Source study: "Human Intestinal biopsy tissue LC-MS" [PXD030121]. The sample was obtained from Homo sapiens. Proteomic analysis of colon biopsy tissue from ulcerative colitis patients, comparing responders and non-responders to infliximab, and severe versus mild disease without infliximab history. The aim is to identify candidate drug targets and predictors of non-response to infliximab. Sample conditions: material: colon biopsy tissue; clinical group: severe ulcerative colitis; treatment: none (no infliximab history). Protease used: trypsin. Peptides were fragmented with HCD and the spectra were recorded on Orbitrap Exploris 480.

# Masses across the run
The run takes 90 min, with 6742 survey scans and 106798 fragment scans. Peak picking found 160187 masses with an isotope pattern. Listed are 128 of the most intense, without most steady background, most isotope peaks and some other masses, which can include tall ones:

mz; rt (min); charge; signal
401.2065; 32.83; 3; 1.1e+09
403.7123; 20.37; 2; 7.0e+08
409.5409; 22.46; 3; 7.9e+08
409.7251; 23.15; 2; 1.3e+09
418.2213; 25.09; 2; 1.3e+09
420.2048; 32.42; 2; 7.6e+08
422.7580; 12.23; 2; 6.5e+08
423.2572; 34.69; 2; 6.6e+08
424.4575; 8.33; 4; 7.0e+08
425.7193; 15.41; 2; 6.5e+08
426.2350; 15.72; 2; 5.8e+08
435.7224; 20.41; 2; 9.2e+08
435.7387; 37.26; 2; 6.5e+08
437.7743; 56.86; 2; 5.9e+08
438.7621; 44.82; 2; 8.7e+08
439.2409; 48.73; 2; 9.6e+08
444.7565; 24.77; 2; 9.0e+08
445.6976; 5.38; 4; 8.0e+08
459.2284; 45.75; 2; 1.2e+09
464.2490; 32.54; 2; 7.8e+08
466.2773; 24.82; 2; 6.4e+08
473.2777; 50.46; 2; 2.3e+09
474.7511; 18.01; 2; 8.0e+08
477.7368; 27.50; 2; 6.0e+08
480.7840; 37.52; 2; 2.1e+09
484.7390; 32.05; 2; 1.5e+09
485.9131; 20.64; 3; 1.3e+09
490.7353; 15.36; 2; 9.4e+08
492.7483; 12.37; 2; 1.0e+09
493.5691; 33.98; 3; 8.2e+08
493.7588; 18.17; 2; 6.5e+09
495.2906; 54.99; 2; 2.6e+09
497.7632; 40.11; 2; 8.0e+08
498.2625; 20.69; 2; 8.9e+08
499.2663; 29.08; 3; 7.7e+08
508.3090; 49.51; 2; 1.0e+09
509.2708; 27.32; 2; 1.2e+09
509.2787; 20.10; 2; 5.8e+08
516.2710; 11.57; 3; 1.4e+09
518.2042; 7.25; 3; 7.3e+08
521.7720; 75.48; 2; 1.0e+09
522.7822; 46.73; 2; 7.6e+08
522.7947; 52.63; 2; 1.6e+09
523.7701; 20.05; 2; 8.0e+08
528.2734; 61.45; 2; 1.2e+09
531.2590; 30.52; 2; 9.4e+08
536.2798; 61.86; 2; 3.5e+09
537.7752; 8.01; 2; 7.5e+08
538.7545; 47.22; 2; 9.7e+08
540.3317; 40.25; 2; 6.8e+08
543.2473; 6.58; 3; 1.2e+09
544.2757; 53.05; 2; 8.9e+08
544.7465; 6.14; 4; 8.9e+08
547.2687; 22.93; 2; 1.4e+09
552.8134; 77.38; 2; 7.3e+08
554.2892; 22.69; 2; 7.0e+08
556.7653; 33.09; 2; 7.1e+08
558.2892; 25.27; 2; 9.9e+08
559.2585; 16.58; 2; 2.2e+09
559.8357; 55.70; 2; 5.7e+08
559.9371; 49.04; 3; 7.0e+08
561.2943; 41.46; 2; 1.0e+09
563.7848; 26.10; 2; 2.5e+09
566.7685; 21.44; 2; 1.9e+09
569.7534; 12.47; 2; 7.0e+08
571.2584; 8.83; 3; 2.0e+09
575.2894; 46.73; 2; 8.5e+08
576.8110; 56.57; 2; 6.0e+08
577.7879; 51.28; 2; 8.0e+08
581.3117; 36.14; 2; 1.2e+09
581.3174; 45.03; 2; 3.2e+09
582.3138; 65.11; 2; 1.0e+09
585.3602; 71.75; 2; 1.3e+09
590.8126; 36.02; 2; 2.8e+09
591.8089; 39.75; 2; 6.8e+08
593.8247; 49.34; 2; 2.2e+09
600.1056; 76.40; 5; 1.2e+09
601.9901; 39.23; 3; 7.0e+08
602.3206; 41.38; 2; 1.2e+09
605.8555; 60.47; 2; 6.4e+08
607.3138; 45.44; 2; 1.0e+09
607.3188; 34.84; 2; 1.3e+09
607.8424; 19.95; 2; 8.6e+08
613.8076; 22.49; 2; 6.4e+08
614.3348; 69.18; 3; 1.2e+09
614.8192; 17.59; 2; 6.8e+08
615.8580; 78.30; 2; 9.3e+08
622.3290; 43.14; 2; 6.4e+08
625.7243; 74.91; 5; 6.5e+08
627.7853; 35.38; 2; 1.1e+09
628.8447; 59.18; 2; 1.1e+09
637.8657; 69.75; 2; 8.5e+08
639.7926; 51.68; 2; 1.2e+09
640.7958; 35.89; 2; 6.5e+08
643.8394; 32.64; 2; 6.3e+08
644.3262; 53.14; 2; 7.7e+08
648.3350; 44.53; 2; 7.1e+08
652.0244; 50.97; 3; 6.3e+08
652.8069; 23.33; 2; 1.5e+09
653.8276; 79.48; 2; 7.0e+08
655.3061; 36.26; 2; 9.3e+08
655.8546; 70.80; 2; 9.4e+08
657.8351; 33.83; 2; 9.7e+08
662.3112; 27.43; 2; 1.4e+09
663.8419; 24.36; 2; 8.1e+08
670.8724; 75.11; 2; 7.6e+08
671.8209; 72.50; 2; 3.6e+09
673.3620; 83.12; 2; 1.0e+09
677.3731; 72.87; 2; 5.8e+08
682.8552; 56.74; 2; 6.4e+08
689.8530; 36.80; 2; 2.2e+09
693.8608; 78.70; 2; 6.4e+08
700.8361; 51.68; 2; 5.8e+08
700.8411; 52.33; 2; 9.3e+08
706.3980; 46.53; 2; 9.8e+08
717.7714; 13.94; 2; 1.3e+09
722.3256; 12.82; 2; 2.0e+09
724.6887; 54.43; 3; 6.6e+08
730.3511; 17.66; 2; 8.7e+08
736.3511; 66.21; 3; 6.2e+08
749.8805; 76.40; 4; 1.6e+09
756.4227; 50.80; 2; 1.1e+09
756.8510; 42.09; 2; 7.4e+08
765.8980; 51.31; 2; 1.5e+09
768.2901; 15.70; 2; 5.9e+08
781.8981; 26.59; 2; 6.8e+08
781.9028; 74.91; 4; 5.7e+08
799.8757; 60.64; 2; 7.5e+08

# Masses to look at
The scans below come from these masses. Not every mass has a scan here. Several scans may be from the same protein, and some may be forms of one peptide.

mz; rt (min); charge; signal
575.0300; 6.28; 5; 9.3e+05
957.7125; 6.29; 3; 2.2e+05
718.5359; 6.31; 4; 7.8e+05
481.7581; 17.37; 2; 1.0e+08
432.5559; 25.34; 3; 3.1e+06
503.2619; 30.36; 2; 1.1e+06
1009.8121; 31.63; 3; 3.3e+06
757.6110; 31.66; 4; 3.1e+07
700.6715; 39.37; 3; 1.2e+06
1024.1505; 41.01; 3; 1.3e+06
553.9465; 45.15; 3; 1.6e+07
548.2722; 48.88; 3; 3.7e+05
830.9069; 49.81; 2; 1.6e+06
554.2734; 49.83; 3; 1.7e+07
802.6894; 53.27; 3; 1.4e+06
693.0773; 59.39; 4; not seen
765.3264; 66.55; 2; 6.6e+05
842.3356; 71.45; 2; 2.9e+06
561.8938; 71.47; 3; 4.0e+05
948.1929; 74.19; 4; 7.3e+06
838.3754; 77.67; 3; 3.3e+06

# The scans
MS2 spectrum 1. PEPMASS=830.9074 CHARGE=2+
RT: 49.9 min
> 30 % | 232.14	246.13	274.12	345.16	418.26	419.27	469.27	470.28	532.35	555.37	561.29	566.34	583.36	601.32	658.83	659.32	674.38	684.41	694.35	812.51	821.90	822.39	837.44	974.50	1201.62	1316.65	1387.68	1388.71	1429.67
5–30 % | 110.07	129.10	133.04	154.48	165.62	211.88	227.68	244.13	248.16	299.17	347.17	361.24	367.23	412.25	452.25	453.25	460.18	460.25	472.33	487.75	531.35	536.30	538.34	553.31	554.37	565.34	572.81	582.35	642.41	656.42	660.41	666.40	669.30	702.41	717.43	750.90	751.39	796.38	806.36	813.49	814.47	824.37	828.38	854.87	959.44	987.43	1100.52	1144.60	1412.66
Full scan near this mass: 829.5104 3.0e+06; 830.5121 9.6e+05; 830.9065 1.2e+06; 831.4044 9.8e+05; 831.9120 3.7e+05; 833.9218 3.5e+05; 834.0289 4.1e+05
Match: C(cam)LAN(deam)GGIHYITLDGR
Confidence: 0.99
Also possible: n/a
Identified fragments: 110.07 H immonium, 133.04 a1, 232.14 y2, 246.13 a2, 274.12 b2, 345.16 b3, 347.17 y3, 460.18 b4, 460.25 y4, 487.75 y8^2, 561.29 y5, 572.81 y10^2, 601.32 y11^2, 658.83 y12^2, 669.30 b7-H2O, 674.38 y6, 694.35 y13^2, 750.90 y14^2, 806.36 b8-H2O, 821.90 precursor-H2O^2, 822.39 precursor-NH3^2, 824.37 b8, 837.44 y7, 959.44 a9, 974.50 y8, 987.43 b9, 1100.52 b10, 1144.60 y10, 1201.62 y11, 1316.65 y12, 1387.68 y13, 1412.66 b13-NH3, 1429.67 b13

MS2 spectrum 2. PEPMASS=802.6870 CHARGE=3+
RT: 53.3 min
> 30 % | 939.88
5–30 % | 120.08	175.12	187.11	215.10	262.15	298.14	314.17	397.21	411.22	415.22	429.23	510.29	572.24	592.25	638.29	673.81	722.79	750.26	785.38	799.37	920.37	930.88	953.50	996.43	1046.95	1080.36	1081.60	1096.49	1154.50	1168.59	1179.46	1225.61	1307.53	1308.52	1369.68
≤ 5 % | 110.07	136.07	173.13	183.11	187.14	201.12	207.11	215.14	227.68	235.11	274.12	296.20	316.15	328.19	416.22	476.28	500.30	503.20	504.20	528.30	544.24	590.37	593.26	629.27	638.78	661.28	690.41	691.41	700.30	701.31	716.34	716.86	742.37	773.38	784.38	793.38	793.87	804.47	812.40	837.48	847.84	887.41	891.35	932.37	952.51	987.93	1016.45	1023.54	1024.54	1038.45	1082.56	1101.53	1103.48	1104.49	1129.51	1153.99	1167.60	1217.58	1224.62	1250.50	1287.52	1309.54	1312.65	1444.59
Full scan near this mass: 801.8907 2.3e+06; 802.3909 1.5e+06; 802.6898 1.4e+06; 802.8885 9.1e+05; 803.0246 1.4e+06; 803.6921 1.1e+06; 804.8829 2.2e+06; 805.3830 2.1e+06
Match: VDVTLPSSYHGAVC(cam)GLC(cam)GNM(ox)D(-h2o)R
Confidence: 0.85
Also possible: n/a
Identified fragments: 110.07 H immonium, 136.07 Y immonium, 173.13 VT-CO internal, 175.12 y1, 183.11 VT-H2O internal, 187.11 a2, 187.14 TL-CO internal, 201.12 VT internal, 215.10 b2, 215.14 TL internal, 298.14 DVT-H2O internal, 314.17 b3, 316.15 DVT internal, 397.21 b4-H2O, 415.22 b4, 429.23 DVTL internal, 500.30 a5, 510.29 b5-H2O, 528.30 b5, 572.24 PSSYH internal, 722.79 y13^2, 750.26 y6, 847.84 y15^2, 891.35 y16^2, 920.37 y8, 930.88 y17-H2O^2, 939.88 y17^2, 996.43 y18^2, 1046.95 y19^2, 1096.49 y20^2, 1153.99 y21^2, 1154.50 y21^2+i, 1179.46 y10, 1250.50 y11, 1307.53 y12, 1444.59 y13

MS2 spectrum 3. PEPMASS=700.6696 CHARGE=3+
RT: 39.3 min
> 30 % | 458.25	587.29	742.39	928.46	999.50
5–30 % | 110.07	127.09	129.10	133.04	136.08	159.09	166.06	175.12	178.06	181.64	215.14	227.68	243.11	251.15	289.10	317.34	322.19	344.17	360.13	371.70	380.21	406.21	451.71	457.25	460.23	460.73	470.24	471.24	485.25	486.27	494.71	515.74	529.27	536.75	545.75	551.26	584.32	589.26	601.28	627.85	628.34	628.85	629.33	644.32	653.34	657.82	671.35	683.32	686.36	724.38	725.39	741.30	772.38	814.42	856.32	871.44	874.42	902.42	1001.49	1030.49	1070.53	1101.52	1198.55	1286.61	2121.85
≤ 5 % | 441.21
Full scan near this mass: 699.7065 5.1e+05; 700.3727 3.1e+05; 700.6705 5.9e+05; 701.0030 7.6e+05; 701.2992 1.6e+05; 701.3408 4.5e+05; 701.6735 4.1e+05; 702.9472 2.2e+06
Match: IHAYVSAC(cam)QAAGGQVEPWR
Confidence: 0.99
Also possible: n/a
Identified fragments: 110.07 H immonium, 133.04 C(cam) immonium, 136.08 Y immonium, 159.09 W immonium, 175.12 y1, 243.11 GGQ internal, 251.15 b2, 289.10 C(cam)Q internal, 322.19 b3, 344.17 y2-NH3, 360.13 AC(cam)Q internal, 371.70 b7^2, 451.71 b8^2, 458.25 y3, 471.24 HAYV internal, 485.25 b4, 515.74 b9^2, 551.26 b10^2, 584.32 b5, 587.29 y4, 653.34 b6-H2O, 671.35 b6, 686.36 y5, 724.38 b7-H2O, 742.39 b7, 814.42 y6, 871.44 y7, 902.42 b8, 928.46 y8, 999.50 y9, 1030.49 b9, 1070.53 y10, 1101.52 b10, 1286.61 b13

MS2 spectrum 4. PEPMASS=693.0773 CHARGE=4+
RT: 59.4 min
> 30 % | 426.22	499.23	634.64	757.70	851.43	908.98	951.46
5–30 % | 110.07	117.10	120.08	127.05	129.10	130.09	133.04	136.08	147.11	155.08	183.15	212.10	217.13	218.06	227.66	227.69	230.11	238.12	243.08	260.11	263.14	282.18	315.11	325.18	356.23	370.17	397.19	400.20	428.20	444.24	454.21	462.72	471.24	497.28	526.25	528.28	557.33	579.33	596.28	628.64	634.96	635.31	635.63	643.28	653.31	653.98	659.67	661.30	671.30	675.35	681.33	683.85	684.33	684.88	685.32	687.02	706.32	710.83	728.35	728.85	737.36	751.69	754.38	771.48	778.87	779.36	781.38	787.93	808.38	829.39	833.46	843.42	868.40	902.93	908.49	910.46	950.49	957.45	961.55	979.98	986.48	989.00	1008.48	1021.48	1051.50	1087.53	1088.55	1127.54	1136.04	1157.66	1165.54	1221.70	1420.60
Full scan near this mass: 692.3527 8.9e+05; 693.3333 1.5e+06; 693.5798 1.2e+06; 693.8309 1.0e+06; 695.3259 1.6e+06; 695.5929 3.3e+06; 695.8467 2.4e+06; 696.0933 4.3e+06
Match: C(cam)GPLAPGTGGPFTTC(cam)HAHVPPESFFK
Confidence: 0.99
Also possible: n/a
Identified fragments: 110.07 H immonium, 120.08 F immonium, 129.10 y1-H2O, 130.09 y1-NH3, 133.04 a1, 147.11 y1, 155.08 GP internal, 212.10 GGP internal, 218.06 b2, 282.18 PLA internal, 315.11 b3, 370.17 PGTGG internal, 400.20 a4, 426.22 y7^2, 428.20 b4, 471.24 a5, 499.23 b5, 528.28 y4, 596.28 b6, 634.64 y16^3, 653.31 b7, 706.32 y19^3, 728.35 y12^2, 728.85 y12^2+i, 737.36 y6-NH3, 754.38 y6, 757.70 y21^3, 778.87 y13^2, 781.38 y22^3, 829.39 y14^2, 851.43 y7, 868.40 b10, 902.93 y15^2, 950.49 y8, 951.46 y16^2, 979.98 y17^2, 1008.48 b20^2, 1087.53 y20^2, 1127.54 y21-NH3^2, 1136.04 y21^2

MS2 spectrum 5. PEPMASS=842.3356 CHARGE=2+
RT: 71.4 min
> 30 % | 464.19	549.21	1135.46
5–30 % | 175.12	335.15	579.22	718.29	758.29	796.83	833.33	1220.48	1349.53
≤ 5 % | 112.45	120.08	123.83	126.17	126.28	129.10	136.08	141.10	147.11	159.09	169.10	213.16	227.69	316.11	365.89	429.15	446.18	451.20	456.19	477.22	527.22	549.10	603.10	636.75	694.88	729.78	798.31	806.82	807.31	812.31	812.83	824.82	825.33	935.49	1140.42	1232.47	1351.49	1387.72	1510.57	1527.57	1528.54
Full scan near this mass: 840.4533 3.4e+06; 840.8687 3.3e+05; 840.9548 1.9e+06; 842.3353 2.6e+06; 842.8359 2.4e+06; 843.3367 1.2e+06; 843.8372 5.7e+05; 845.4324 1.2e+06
Match: APGWDPLC(cam)WDEC(cam)R plus a sodium ion in place of a proton (+21.982 Da), site not determined
Confidence: 0.90
Also possible: n/a
Identified fragments: 141.10 a2, 159.09 W immonium, 169.10 b2, 175.12 y1, 335.15 y2, 446.18 y3-H2O, 464.19 y3, 549.21 b5, 579.22 y4, 729.78 y10^2, 758.29 y11^2, 798.31 y12-NH3^2, 806.82 y12^2, 833.33 precursor-H2O^2, 1135.46 y8, 1220.48 b10, 1349.53 b11

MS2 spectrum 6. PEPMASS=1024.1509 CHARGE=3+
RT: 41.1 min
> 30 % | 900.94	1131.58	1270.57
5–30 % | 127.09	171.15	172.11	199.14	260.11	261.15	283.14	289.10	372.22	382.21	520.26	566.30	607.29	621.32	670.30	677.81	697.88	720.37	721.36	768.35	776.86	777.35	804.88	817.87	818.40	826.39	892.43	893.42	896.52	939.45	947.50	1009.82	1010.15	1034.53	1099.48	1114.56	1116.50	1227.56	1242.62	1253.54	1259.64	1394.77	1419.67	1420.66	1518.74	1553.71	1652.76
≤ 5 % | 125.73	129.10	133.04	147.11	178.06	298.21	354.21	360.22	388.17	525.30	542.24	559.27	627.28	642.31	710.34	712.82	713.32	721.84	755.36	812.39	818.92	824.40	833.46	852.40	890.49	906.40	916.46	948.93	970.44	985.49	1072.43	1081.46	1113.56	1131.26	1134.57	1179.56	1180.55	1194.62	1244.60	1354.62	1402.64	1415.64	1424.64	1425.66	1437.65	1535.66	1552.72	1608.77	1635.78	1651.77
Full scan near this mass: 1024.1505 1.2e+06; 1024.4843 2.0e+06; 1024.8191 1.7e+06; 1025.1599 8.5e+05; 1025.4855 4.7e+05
Match: VVVC(cam)QEHSC(cam)K(carb)PGQVC(cam)QPSGGILSC(cam)VNK
Confidence: 0.90
Also possible: n/a
Identified fragments: 129.10 y1-H2O, 133.04 C(cam) immonium, 147.11 y1, 171.15 a2, 199.14 b2, 260.11 VC(cam) internal, 261.15 y2, 283.14 PGQ internal, 289.10 C(cam)Q internal, 298.21 b3, 360.22 y3, 382.21 PGQV internal, 388.17 VC(cam)Q internal, 520.26 y4, 525.30 PSGGIL internal, 542.24 PGQVC(cam) internal, 566.30 y11^2, 607.29 y5, 621.32 y12-H2O^2, 627.28 b10-NH3^2, 670.30 PGQVC(cam)Q internal, 710.34 y13^2, 712.82 b12^2, 713.32 b12^2+i, 720.37 y6, 768.35 b13-NH3^2, 776.86 b13^2, 817.87 b14-NH3^2, 824.40 a7, 826.39 b14^2, 833.46 y7, 852.40 b7, 890.49 y8, 892.43 y17-NH3^2, 900.94 y17^2, 906.40 b15^2, 939.45 b8, 947.50 y9, 970.44 b16^2, 1034.53 y10, 1081.46 b9-H2O, 1099.48 b9, 1113.56 y11-H2O, 1114.56 y11-NH3, 1131.58 y11, 1242.62 y12-NH3, 1253.54 b10-NH3, 1259.64 y12, 1270.57 b10, 1402.64 y13-NH3, 1419.67 y13, 1424.64 b12, 1518.74 y14, 1535.66 b13-NH3, 1651.77 b14, 1652.76 b14+i

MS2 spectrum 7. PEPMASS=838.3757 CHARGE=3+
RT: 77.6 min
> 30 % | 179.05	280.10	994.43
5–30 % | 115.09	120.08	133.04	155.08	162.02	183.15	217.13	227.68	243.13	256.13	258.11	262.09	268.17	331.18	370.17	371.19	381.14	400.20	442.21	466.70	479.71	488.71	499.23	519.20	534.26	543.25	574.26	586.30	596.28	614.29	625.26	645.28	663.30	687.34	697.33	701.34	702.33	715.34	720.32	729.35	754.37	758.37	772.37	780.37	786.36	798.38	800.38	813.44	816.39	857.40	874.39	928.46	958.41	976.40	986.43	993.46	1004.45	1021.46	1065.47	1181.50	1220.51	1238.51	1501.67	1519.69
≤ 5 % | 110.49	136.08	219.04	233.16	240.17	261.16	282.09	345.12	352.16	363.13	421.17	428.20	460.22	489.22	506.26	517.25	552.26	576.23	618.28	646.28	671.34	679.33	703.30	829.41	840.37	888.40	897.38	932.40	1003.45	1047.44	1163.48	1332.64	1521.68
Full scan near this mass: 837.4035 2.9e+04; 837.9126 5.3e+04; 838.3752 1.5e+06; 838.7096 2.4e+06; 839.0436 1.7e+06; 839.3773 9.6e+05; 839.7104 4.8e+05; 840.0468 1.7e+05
Match: LEQYEGPGFC(cam)GPLAPGTGGPFTTC(cam)
Confidence: 0.99
Also possible: n/a
Identified fragments: 120.08 F immonium, 133.04 C(cam) immonium, 136.08 Y immonium, 155.08 GP internal, 179.05 y1, 243.13 b2, 256.13 PGT internal, 258.11 EQ internal, 262.09 y2-H2O, 268.17 GPL internal, 280.10 y2, 363.13 y3-H2O, 370.17 PGTGG internal, 371.19 b3, 381.14 y3, 421.17 EQY internal, 506.26 a4, 519.20 PGFC(cam)G internal, 534.26 b4, 625.26 y5, 645.28 b5-H2O, 646.28 b5-NH3, 663.30 b5, 703.30 b6-NH3, 720.32 b6, 874.39 b8, 897.38 y9, 976.40 y10-H2O, 994.43 y10, 1003.45 b9-H2O, 1004.45 b9-NH3, 1021.46 b9, 1047.44 y11-H2O, 1065.47 y11, 1163.48 b10-H2O, 1181.50 b10, 1220.51 b11-H2O, 1238.51 b11, 1332.64 y14, 1501.67 b14-H2O, 1519.69 b14

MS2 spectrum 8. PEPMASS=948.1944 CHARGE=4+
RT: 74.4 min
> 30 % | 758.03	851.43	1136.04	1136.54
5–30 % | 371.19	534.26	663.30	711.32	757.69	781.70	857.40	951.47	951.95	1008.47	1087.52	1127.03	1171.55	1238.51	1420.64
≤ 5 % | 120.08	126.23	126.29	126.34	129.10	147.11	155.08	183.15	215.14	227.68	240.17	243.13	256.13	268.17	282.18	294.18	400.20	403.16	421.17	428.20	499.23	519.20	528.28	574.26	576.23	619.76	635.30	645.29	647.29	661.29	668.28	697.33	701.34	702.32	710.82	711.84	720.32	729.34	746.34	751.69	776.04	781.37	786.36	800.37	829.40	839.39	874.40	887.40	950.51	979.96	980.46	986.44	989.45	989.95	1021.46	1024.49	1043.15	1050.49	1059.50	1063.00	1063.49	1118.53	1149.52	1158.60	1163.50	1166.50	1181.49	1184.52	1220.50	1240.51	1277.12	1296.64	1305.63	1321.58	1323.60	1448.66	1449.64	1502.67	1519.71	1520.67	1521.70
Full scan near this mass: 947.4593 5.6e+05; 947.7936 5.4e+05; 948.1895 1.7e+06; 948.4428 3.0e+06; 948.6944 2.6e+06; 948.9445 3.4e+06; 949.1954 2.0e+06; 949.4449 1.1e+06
Against scan 4, the neutral mass is about 1020.47 Da heavier. The peaks in common include that scan's y7, y8, y14^2, y17^2, y20^2, y21^2, y21^3 and y22^3. Moved by the same mass: scan 4's b2 to 1238.51 (b11 here), b4 to 1448.66 (b13 here).
Match: LEQYEGPGFC(cam)GPLAPGTGGPFTTC(cam)HAHVPPESFFK
Confidence: 0.99
Also possible: n/a
Identified fragments: 120.08 F immonium, 129.10 y1-H2O, 147.11 y1, 155.08 GP internal, 215.14 a2, 243.13 b2, 256.13 y4-NH3^2, 268.17 GPL internal, 282.18 PLA internal, 294.18 y2, 371.19 b3, 403.16 EQY-H2O internal, 421.17 EQY internal, 428.20 C(cam)GPL internal, 519.20 PGFC(cam)G internal, 528.28 y4, 534.26 b4, 635.30 a5, 645.29 b5-H2O, 663.30 b5, 720.32 b6, 757.69 y21^3, 758.03 y21^3+i, 781.37 y22^3, 781.70 y22^3+i, 829.40 y14^2, 851.43 y7, 874.40 b8, 950.51 y8, 979.96 y17^2, 980.46 y17^2+i, 1008.47 y18^2, 1021.46 b9, 1043.15 y30^3, 1050.49 y19-NH3^2, 1087.52 y20^2, 1127.03 y21-H2O^2, 1136.04 y21^2, 1136.54 y21^2+i, 1158.60 y10, 1171.55 y22^2, 1181.49 b10, 1220.50 b11-H2O, 1238.51 b11, 1420.64 b27^2, 1448.66 b13, 1502.67 b14-NH3

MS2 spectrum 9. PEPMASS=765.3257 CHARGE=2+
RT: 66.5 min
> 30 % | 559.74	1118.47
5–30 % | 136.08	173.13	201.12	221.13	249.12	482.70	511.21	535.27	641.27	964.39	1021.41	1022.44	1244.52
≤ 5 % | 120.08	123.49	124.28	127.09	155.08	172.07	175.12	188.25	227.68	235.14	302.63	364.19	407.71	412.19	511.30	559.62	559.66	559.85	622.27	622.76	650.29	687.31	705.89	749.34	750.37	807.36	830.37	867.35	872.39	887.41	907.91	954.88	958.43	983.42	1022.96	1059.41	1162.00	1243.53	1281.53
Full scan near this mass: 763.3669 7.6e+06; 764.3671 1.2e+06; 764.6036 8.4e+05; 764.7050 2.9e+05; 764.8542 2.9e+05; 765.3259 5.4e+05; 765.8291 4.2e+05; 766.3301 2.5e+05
Match: TFYPGPGC(cam)DSLC(cam)R
Confidence: 0.99
Also possible: n/a
Identified fragments: 120.08 F immonium, 127.09 PG-CO internal, 136.08 Y immonium, 155.08 PG internal, 173.13 SL-CO internal, 175.12 y1, 201.12 SL internal, 221.13 a2, 249.12 b2, 412.19 b3, 482.70 y8^2, 511.21 y9^2, 535.27 y4, 559.74 y10^2, 641.27 y11^2, 650.29 y5, 867.35 y7, 964.39 y8, 1021.41 y9, 1118.47 y10, 1281.53 y11

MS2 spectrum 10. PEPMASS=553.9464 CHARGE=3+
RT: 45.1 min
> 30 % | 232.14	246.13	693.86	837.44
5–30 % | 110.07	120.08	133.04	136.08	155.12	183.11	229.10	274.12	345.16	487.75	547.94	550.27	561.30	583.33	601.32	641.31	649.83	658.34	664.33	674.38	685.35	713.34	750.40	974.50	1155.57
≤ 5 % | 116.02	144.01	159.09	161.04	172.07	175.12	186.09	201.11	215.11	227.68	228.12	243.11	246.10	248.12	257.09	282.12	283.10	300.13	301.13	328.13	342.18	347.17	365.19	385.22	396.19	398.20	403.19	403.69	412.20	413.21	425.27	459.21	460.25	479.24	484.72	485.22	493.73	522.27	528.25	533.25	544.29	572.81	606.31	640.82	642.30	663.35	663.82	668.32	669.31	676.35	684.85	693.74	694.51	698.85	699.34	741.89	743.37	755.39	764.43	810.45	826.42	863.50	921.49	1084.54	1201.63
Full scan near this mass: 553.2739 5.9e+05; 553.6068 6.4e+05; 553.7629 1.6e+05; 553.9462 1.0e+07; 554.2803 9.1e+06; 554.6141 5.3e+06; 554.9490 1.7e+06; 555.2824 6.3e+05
Compared with scan 1, this peptide measures about 0.98 Da lighter. Shared peaks include scan 1's y5, y6, y7, y8, y8^2, y10^2, y11 and y11^2. Moved by the same mass, divided by the ion's charge: that scan's b4 to 459.21, y12^2 to 658.34, y13^2 to 693.86, y14^2 to 750.40.
Match: C(cam)LANGGIHYITLDGR
Confidence: 0.99
Also possible: n/a
Identified fragments: 110.07 H immonium, 133.04 a1, 136.08 Y immonium, 172.07 NG internal, 175.12 y1, 186.09 AN internal, 215.11 y2-NH3, 232.14 y2, 243.11 ANG internal, 246.13 a2, 274.12 b2, 300.13 ANGG internal, 301.13 HY internal, 342.18 NGGI internal, 345.16 b3, 347.17 y3, 365.19 GGIH internal, 403.19 b8-H2O^2, 412.20 b8^2, 459.21 b4, 460.25 y4, 479.24 y8-NH3^2, 484.72 b9-H2O^2, 487.75 y8^2, 493.73 b9^2, 544.29 y9^2, 547.94 precursor-H2O^3, 550.27 b10^2, 561.30 y5, 572.81 y10^2, 601.32 y11^2, 649.83 y12-NH3^2, 658.34 y12^2, 668.32 b7-H2O, 674.38 y6, 684.85 y13-H2O^2, 685.35 y13-NH3^2, 693.86 y13^2, 741.89 y14-NH3^2, 750.40 y14^2, 837.44 y7, 974.50 y8, 1201.63 y11

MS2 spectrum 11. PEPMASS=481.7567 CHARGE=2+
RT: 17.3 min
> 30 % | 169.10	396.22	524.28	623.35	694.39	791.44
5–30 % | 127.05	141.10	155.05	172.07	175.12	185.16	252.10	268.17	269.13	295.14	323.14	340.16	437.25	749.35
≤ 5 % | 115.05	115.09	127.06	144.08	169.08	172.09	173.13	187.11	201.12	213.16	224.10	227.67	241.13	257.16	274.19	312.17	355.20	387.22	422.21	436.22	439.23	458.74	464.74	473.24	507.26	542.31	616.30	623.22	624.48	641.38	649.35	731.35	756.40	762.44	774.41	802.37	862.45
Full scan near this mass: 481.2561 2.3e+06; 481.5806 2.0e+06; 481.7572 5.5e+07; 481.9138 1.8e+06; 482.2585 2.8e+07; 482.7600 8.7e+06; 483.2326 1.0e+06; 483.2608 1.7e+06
Match: GNPAVSYVR
Confidence: 0.99
Also possible: n/a
Identified fragments: 141.10 PA-CO internal, 144.08 a2, 155.05 b2-NH3, 169.10 PA internal, 172.07 b2, 175.12 y1, 187.11 VS internal, 241.13 a3, 252.10 b3-NH3, 257.16 y2-NH3, 268.17 PAV internal, 269.13 b3, 274.19 y2, 312.17 a4, 323.14 b4-NH3, 340.16 b4, 355.20 PAVS internal, 387.22 y7-H2O^2, 396.22 y7^2, 422.21 b5-NH3, 437.25 y3, 439.23 b5, 473.24 precursor-NH3^2, 524.28 y4, 623.35 y5, 694.39 y6, 774.41 y7-NH3, 791.44 y7

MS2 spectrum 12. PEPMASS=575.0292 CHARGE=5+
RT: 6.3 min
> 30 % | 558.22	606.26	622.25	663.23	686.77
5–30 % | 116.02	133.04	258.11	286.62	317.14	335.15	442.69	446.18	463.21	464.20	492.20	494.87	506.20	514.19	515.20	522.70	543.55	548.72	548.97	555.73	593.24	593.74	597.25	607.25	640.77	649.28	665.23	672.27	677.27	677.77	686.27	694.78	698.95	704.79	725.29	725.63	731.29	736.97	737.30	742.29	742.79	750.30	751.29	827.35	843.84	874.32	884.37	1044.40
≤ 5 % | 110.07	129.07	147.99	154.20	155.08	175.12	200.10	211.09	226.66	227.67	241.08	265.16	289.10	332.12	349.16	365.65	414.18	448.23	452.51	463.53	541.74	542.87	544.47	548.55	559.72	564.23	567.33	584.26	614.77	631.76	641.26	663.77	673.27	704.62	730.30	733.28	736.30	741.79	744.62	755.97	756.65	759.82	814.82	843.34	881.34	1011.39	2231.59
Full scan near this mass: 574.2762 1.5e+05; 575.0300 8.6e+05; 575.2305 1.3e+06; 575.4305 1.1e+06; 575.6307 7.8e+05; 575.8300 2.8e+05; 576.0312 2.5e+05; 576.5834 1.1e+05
Match: RC(cam)EC(cam)GPGGHVTC(cam)QEGAAC(cam)GPHEEC(cam)R
Confidence: 0.99
Also possible: n/a
Identified fragments: 110.07 H immonium, 129.07 GA internal, 133.04 C(cam) immonium, 155.08 GP internal, 175.12 y1, 200.10 GAA internal, 289.10 C(cam)Q internal, 317.14 b2, 332.12 b5^2, 335.15 y2, 349.16 PGGH internal, 365.65 y5^2, 414.18 y6^2, 442.69 y7^2, 446.18 b3, 448.23 PGGHV internal, 464.20 y3, 506.20 b9^2, 514.19 y8-NH3^2, 522.70 y8^2, 543.55 b14^3, 555.73 b10^2, 558.22 y9^2, 593.24 y4, 593.74 y10^2, 597.25 b11-H2O^2, 606.26 b11^2, 622.25 y11^2, 663.23 b5, 677.27 b12-H2O^2, 686.27 b12^2, 686.77 y12^2, 704.62 y19^3, 730.30 y5, 736.97 y20^3, 737.30 y20^3+i, 741.79 b13-NH3^2, 750.30 b13^2, 755.97 y21^3, 814.82 b14^2, 827.35 y6, 843.34 b15^2, 843.84 b15^2+i, 874.32 b8, 881.34 y15^2, 884.37 y7, 1011.39 b9, 1044.40 y8

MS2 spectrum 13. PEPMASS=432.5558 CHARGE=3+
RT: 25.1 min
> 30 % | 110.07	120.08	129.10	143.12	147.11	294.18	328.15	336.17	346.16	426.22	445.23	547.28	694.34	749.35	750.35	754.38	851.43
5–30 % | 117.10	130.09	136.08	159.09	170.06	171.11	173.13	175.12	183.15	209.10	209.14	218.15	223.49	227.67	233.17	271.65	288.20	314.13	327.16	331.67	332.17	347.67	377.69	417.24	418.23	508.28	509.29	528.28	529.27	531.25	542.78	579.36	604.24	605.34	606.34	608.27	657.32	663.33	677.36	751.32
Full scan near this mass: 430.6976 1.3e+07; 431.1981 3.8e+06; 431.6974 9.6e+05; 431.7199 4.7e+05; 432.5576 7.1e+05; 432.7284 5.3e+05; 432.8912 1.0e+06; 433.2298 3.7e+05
Relative to scan 4, the neutral mass is about 1473.63 Da lighter. Shared peaks include scan 4's y1, y4, y6, y7 and y7^2.
Match: HAHVPPESFFK
Confidence: 0.99
Also possible: n/a
Identified fragments: 110.07 H immonium, 120.08 F immonium, 129.10 y1-H2O, 130.09 y1-NH3, 147.11 y1, 209.10 b2, 271.65 b5^2, 294.18 y2, 314.13 PES internal, 328.15 b3-H2O, 346.16 b3, 377.69 y6^2, 417.24 a4, 426.22 y7^2, 445.23 b4, 528.28 y4, 657.32 y5, 754.38 y6, 851.43 y7

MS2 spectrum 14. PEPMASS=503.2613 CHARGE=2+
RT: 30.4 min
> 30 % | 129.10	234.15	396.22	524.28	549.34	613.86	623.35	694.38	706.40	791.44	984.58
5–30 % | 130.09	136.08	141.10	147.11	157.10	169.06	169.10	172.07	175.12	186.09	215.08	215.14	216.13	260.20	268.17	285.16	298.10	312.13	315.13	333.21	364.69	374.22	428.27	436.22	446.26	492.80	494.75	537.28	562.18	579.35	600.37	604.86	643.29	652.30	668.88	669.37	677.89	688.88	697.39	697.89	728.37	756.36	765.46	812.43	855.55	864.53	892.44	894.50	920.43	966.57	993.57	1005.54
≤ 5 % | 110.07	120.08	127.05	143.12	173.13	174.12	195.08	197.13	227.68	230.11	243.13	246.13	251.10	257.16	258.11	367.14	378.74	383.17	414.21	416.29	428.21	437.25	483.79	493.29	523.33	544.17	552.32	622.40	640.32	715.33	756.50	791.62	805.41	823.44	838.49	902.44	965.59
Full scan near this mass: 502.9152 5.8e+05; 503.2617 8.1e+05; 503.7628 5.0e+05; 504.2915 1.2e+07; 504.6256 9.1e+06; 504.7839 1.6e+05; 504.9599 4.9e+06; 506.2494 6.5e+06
Relative to scan 11, this peptide measures about 43.01 Da heavier. Shared peaks include scan 11's y1, y3, y4, y5, y6, y7 and y7^2. Moved by the same mass: that scan's b2 to 215.08, b3 to 312.13, b4 to 383.17.
Match: (carb)-GNPAVSYVR
Confidence: 0.85
Also possible: n/a
Identified fragments: 136.08 Y immonium, 175.12 y1, 215.08 b2, 257.16 y2-NH3, 268.17 PAV internal, 312.13 b3, 383.17 b4, 396.22 y7^2, 437.25 y3, 494.75 precursor-NH3^2, 524.28 y4, 623.35 y5, 694.38 y6, 791.44 y7

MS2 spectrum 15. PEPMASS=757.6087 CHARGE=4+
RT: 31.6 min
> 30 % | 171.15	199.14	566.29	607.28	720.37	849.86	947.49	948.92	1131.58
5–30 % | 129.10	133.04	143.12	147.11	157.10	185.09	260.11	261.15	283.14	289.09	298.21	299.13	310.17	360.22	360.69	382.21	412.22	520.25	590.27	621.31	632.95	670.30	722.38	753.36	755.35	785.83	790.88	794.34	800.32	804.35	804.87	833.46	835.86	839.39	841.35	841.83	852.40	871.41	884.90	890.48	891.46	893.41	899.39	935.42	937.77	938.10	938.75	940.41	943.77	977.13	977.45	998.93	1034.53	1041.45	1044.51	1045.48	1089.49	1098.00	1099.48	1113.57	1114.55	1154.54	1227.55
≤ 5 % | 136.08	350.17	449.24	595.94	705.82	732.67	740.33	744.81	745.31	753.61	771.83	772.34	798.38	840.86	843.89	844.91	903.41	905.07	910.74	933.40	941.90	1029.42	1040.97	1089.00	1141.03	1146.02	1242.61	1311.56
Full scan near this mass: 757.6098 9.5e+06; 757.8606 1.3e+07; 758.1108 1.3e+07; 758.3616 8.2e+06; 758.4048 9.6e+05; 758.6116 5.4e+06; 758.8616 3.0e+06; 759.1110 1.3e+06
Against scan 6, the neutral mass is about 43.03 Da lighter. The peaks in common include that scan's y4, y5, y6, y8, y9, y10, y11 and y11^2. Shifted by that mass, divided by the ion's charge: scan 6's b10 to 1227.55, b13^2 to 755.35, b15^2 to 884.90, b16^2 to 948.92.
Match: VVVC(cam)QEHSC(cam)KPGQVC(cam)QPSGGILSC(cam)VNK
Confidence: 0.99
Also possible: n/a
Identified fragments: 129.10 y1-H2O, 133.04 C(cam) immonium, 147.11 y1, 157.10 PS-CO internal, 171.15 a2, 185.09 PS internal, 199.14 b2, 260.11 VC(cam) internal, 261.15 y2, 283.14 PGQ internal, 289.09 C(cam)Q internal, 298.21 b3, 299.13 PSGG internal, 360.22 y3, 360.69 y6^2, 382.21 PGQV internal, 412.22 PSGGI internal, 520.25 y4, 566.29 y11^2, 590.27 b15^3, 607.28 y5, 621.31 y12-H2O^2, 632.95 b16^3, 720.37 y6, 753.36 precursor-NH3^4, 753.61 precursor-NH3^4+i, 755.35 b13^2, 852.40 b7, 884.90 b15^2, 890.48 y8, 910.74 y24^3, 940.41 b16-NH3^2, 943.77 y25^3, 947.49 y9, 948.92 b16^2, 1034.53 y10, 1040.97 b18^2, 1089.49 b20-NH3^2, 1098.00 b20^2, 1113.57 y11-H2O, 1114.55 y11-NH3, 1131.58 y11, 1146.02 b21-NH3^2, 1154.54 b21^2, 1227.55 b10, 1242.61 y12-NH3

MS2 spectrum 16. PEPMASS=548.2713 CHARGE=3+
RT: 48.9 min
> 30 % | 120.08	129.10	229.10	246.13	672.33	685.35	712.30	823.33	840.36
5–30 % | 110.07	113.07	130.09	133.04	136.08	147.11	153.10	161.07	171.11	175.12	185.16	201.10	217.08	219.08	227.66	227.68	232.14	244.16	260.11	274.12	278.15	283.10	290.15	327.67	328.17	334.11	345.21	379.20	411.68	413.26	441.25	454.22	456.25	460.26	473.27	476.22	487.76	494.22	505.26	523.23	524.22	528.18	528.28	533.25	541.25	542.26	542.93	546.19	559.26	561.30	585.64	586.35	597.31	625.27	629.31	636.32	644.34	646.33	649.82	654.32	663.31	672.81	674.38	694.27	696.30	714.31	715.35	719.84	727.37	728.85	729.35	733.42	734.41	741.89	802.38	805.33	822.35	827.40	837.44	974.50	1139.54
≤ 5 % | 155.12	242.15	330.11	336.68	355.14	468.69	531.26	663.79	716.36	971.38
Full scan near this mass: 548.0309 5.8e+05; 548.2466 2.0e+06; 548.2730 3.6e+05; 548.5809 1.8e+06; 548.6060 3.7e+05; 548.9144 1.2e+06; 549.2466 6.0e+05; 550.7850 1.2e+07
Against scan 10, this peptide measures about 17.03 Da lighter. The peaks in common include scan 10's b2, y1, y2, y5, y6, y7, y8 and y8^2. Moved by the same mass, divided by the ion's charge: scan 10's y12^2 to 649.82, y13^2 to 685.35, y14^2 to 741.89.
Match: C(cam)LAN(-nh3)GGIHYITLDGR
Confidence: 0.70
Also possible: n/a
Identified fragments: 110.07 H immonium, 133.04 a1, 136.08 Y immonium, 175.12 y1, 232.14 y2, 246.13 a2, 274.12 b2, 283.10 AN(-nh3)GG internal, 487.76 y8^2, 533.25 b10-NH3^2, 542.26 precursor-H2O^3, 561.30 y5, 649.82 y12^2, 674.38 y6, 685.35 y13^2, 741.89 y14^2, 837.44 y7, 974.50 y8

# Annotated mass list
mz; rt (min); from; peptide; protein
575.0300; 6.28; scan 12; RC(cam)EC(cam)GPGGHVTC(cam)QEGAAC(cam)GPHEEC(cam)R; FCGBP
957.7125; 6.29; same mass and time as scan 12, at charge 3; RC(cam)EC(cam)GPGGHVTC(cam)QEGAAC(cam)GPHEEC(cam)R; FCGBP
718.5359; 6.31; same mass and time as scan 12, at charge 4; RC(cam)EC(cam)GPGGHVTC(cam)QEGAAC(cam)GPHEEC(cam)R; FCGBP
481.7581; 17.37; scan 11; GNPAVSYVR; FCGBP
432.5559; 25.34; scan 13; HAHVPPESFFK; FCGBP
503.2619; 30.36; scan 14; (carb)-GNPAVSYVR; FCGBP
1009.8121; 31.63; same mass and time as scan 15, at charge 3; VVVC(cam)QEHSC(cam)KPGQVC(cam)QPSGGILSC(cam)VNK; FCGBP
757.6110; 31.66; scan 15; VVVC(cam)QEHSC(cam)KPGQVC(cam)QPSGGILSC(cam)VNK; FCGBP
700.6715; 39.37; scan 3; IHAYVSAC(cam)QAAGGQVEPWR; FCGBP
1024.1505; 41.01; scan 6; VVVC(cam)QEHSC(cam)K(carb)PGQVC(cam)QPSGGILSC(cam)VNK; FCGBP
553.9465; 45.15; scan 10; C(cam)LANGGIHYITLDGR; FCGBP
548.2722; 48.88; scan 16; C(cam)LAN(-nh3)GGIHYITLDGR (uncertain); FCGBP, if the peptide is right
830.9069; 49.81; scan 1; C(cam)LAN(deam)GGIHYITLDGR; FCGBP
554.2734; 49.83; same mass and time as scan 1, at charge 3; C(cam)LAN(deam)GGIHYITLDGR; FCGBP
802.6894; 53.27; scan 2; VDVTLPSSYHGAVC(cam)GLC(cam)GNM(ox)D(-h2o)R; FCGBP
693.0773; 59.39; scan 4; C(cam)GPLAPGTGGPFTTC(cam)HAHVPPESFFK; FCGBP
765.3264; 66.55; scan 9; TFYPGPGC(cam)DSLC(cam)R; FCGBP
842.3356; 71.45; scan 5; APGWDPLC(cam)WDEC(cam)R, carrying a sodium ion in place of a proton (+21.982 Da) at an undetermined site; FCGBP
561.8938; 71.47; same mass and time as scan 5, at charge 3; APGWDPLC(cam)WDEC(cam)R with a sodium ion in place of a proton (+21.982 Da); the site is not settled; FCGBP
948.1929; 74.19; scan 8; LEQYEGPGFC(cam)GPLAPGTGGPFTTC(cam)HAHVPPESFFK; FCGBP
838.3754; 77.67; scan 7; LEQYEGPGFC(cam)GPLAPGTGGPFTTC(cam); FCGBP

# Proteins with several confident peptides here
- Scans 1, 2, 3, 4, 5, 6, 7, 8, 9, 10, 11, 12, 13, 14 and 15: 12 peptides of IgGFc-binding protein (FCGBP, Q9Y6R7). These scans cover residues 1725-1733, 1799-1820, 1846-1858, 1869-1903, 2404-2416, 2706-2724, 2817-2843, 4816-4840 and 4856-4870 of its 5405 residues. Scan 16 may belong here too.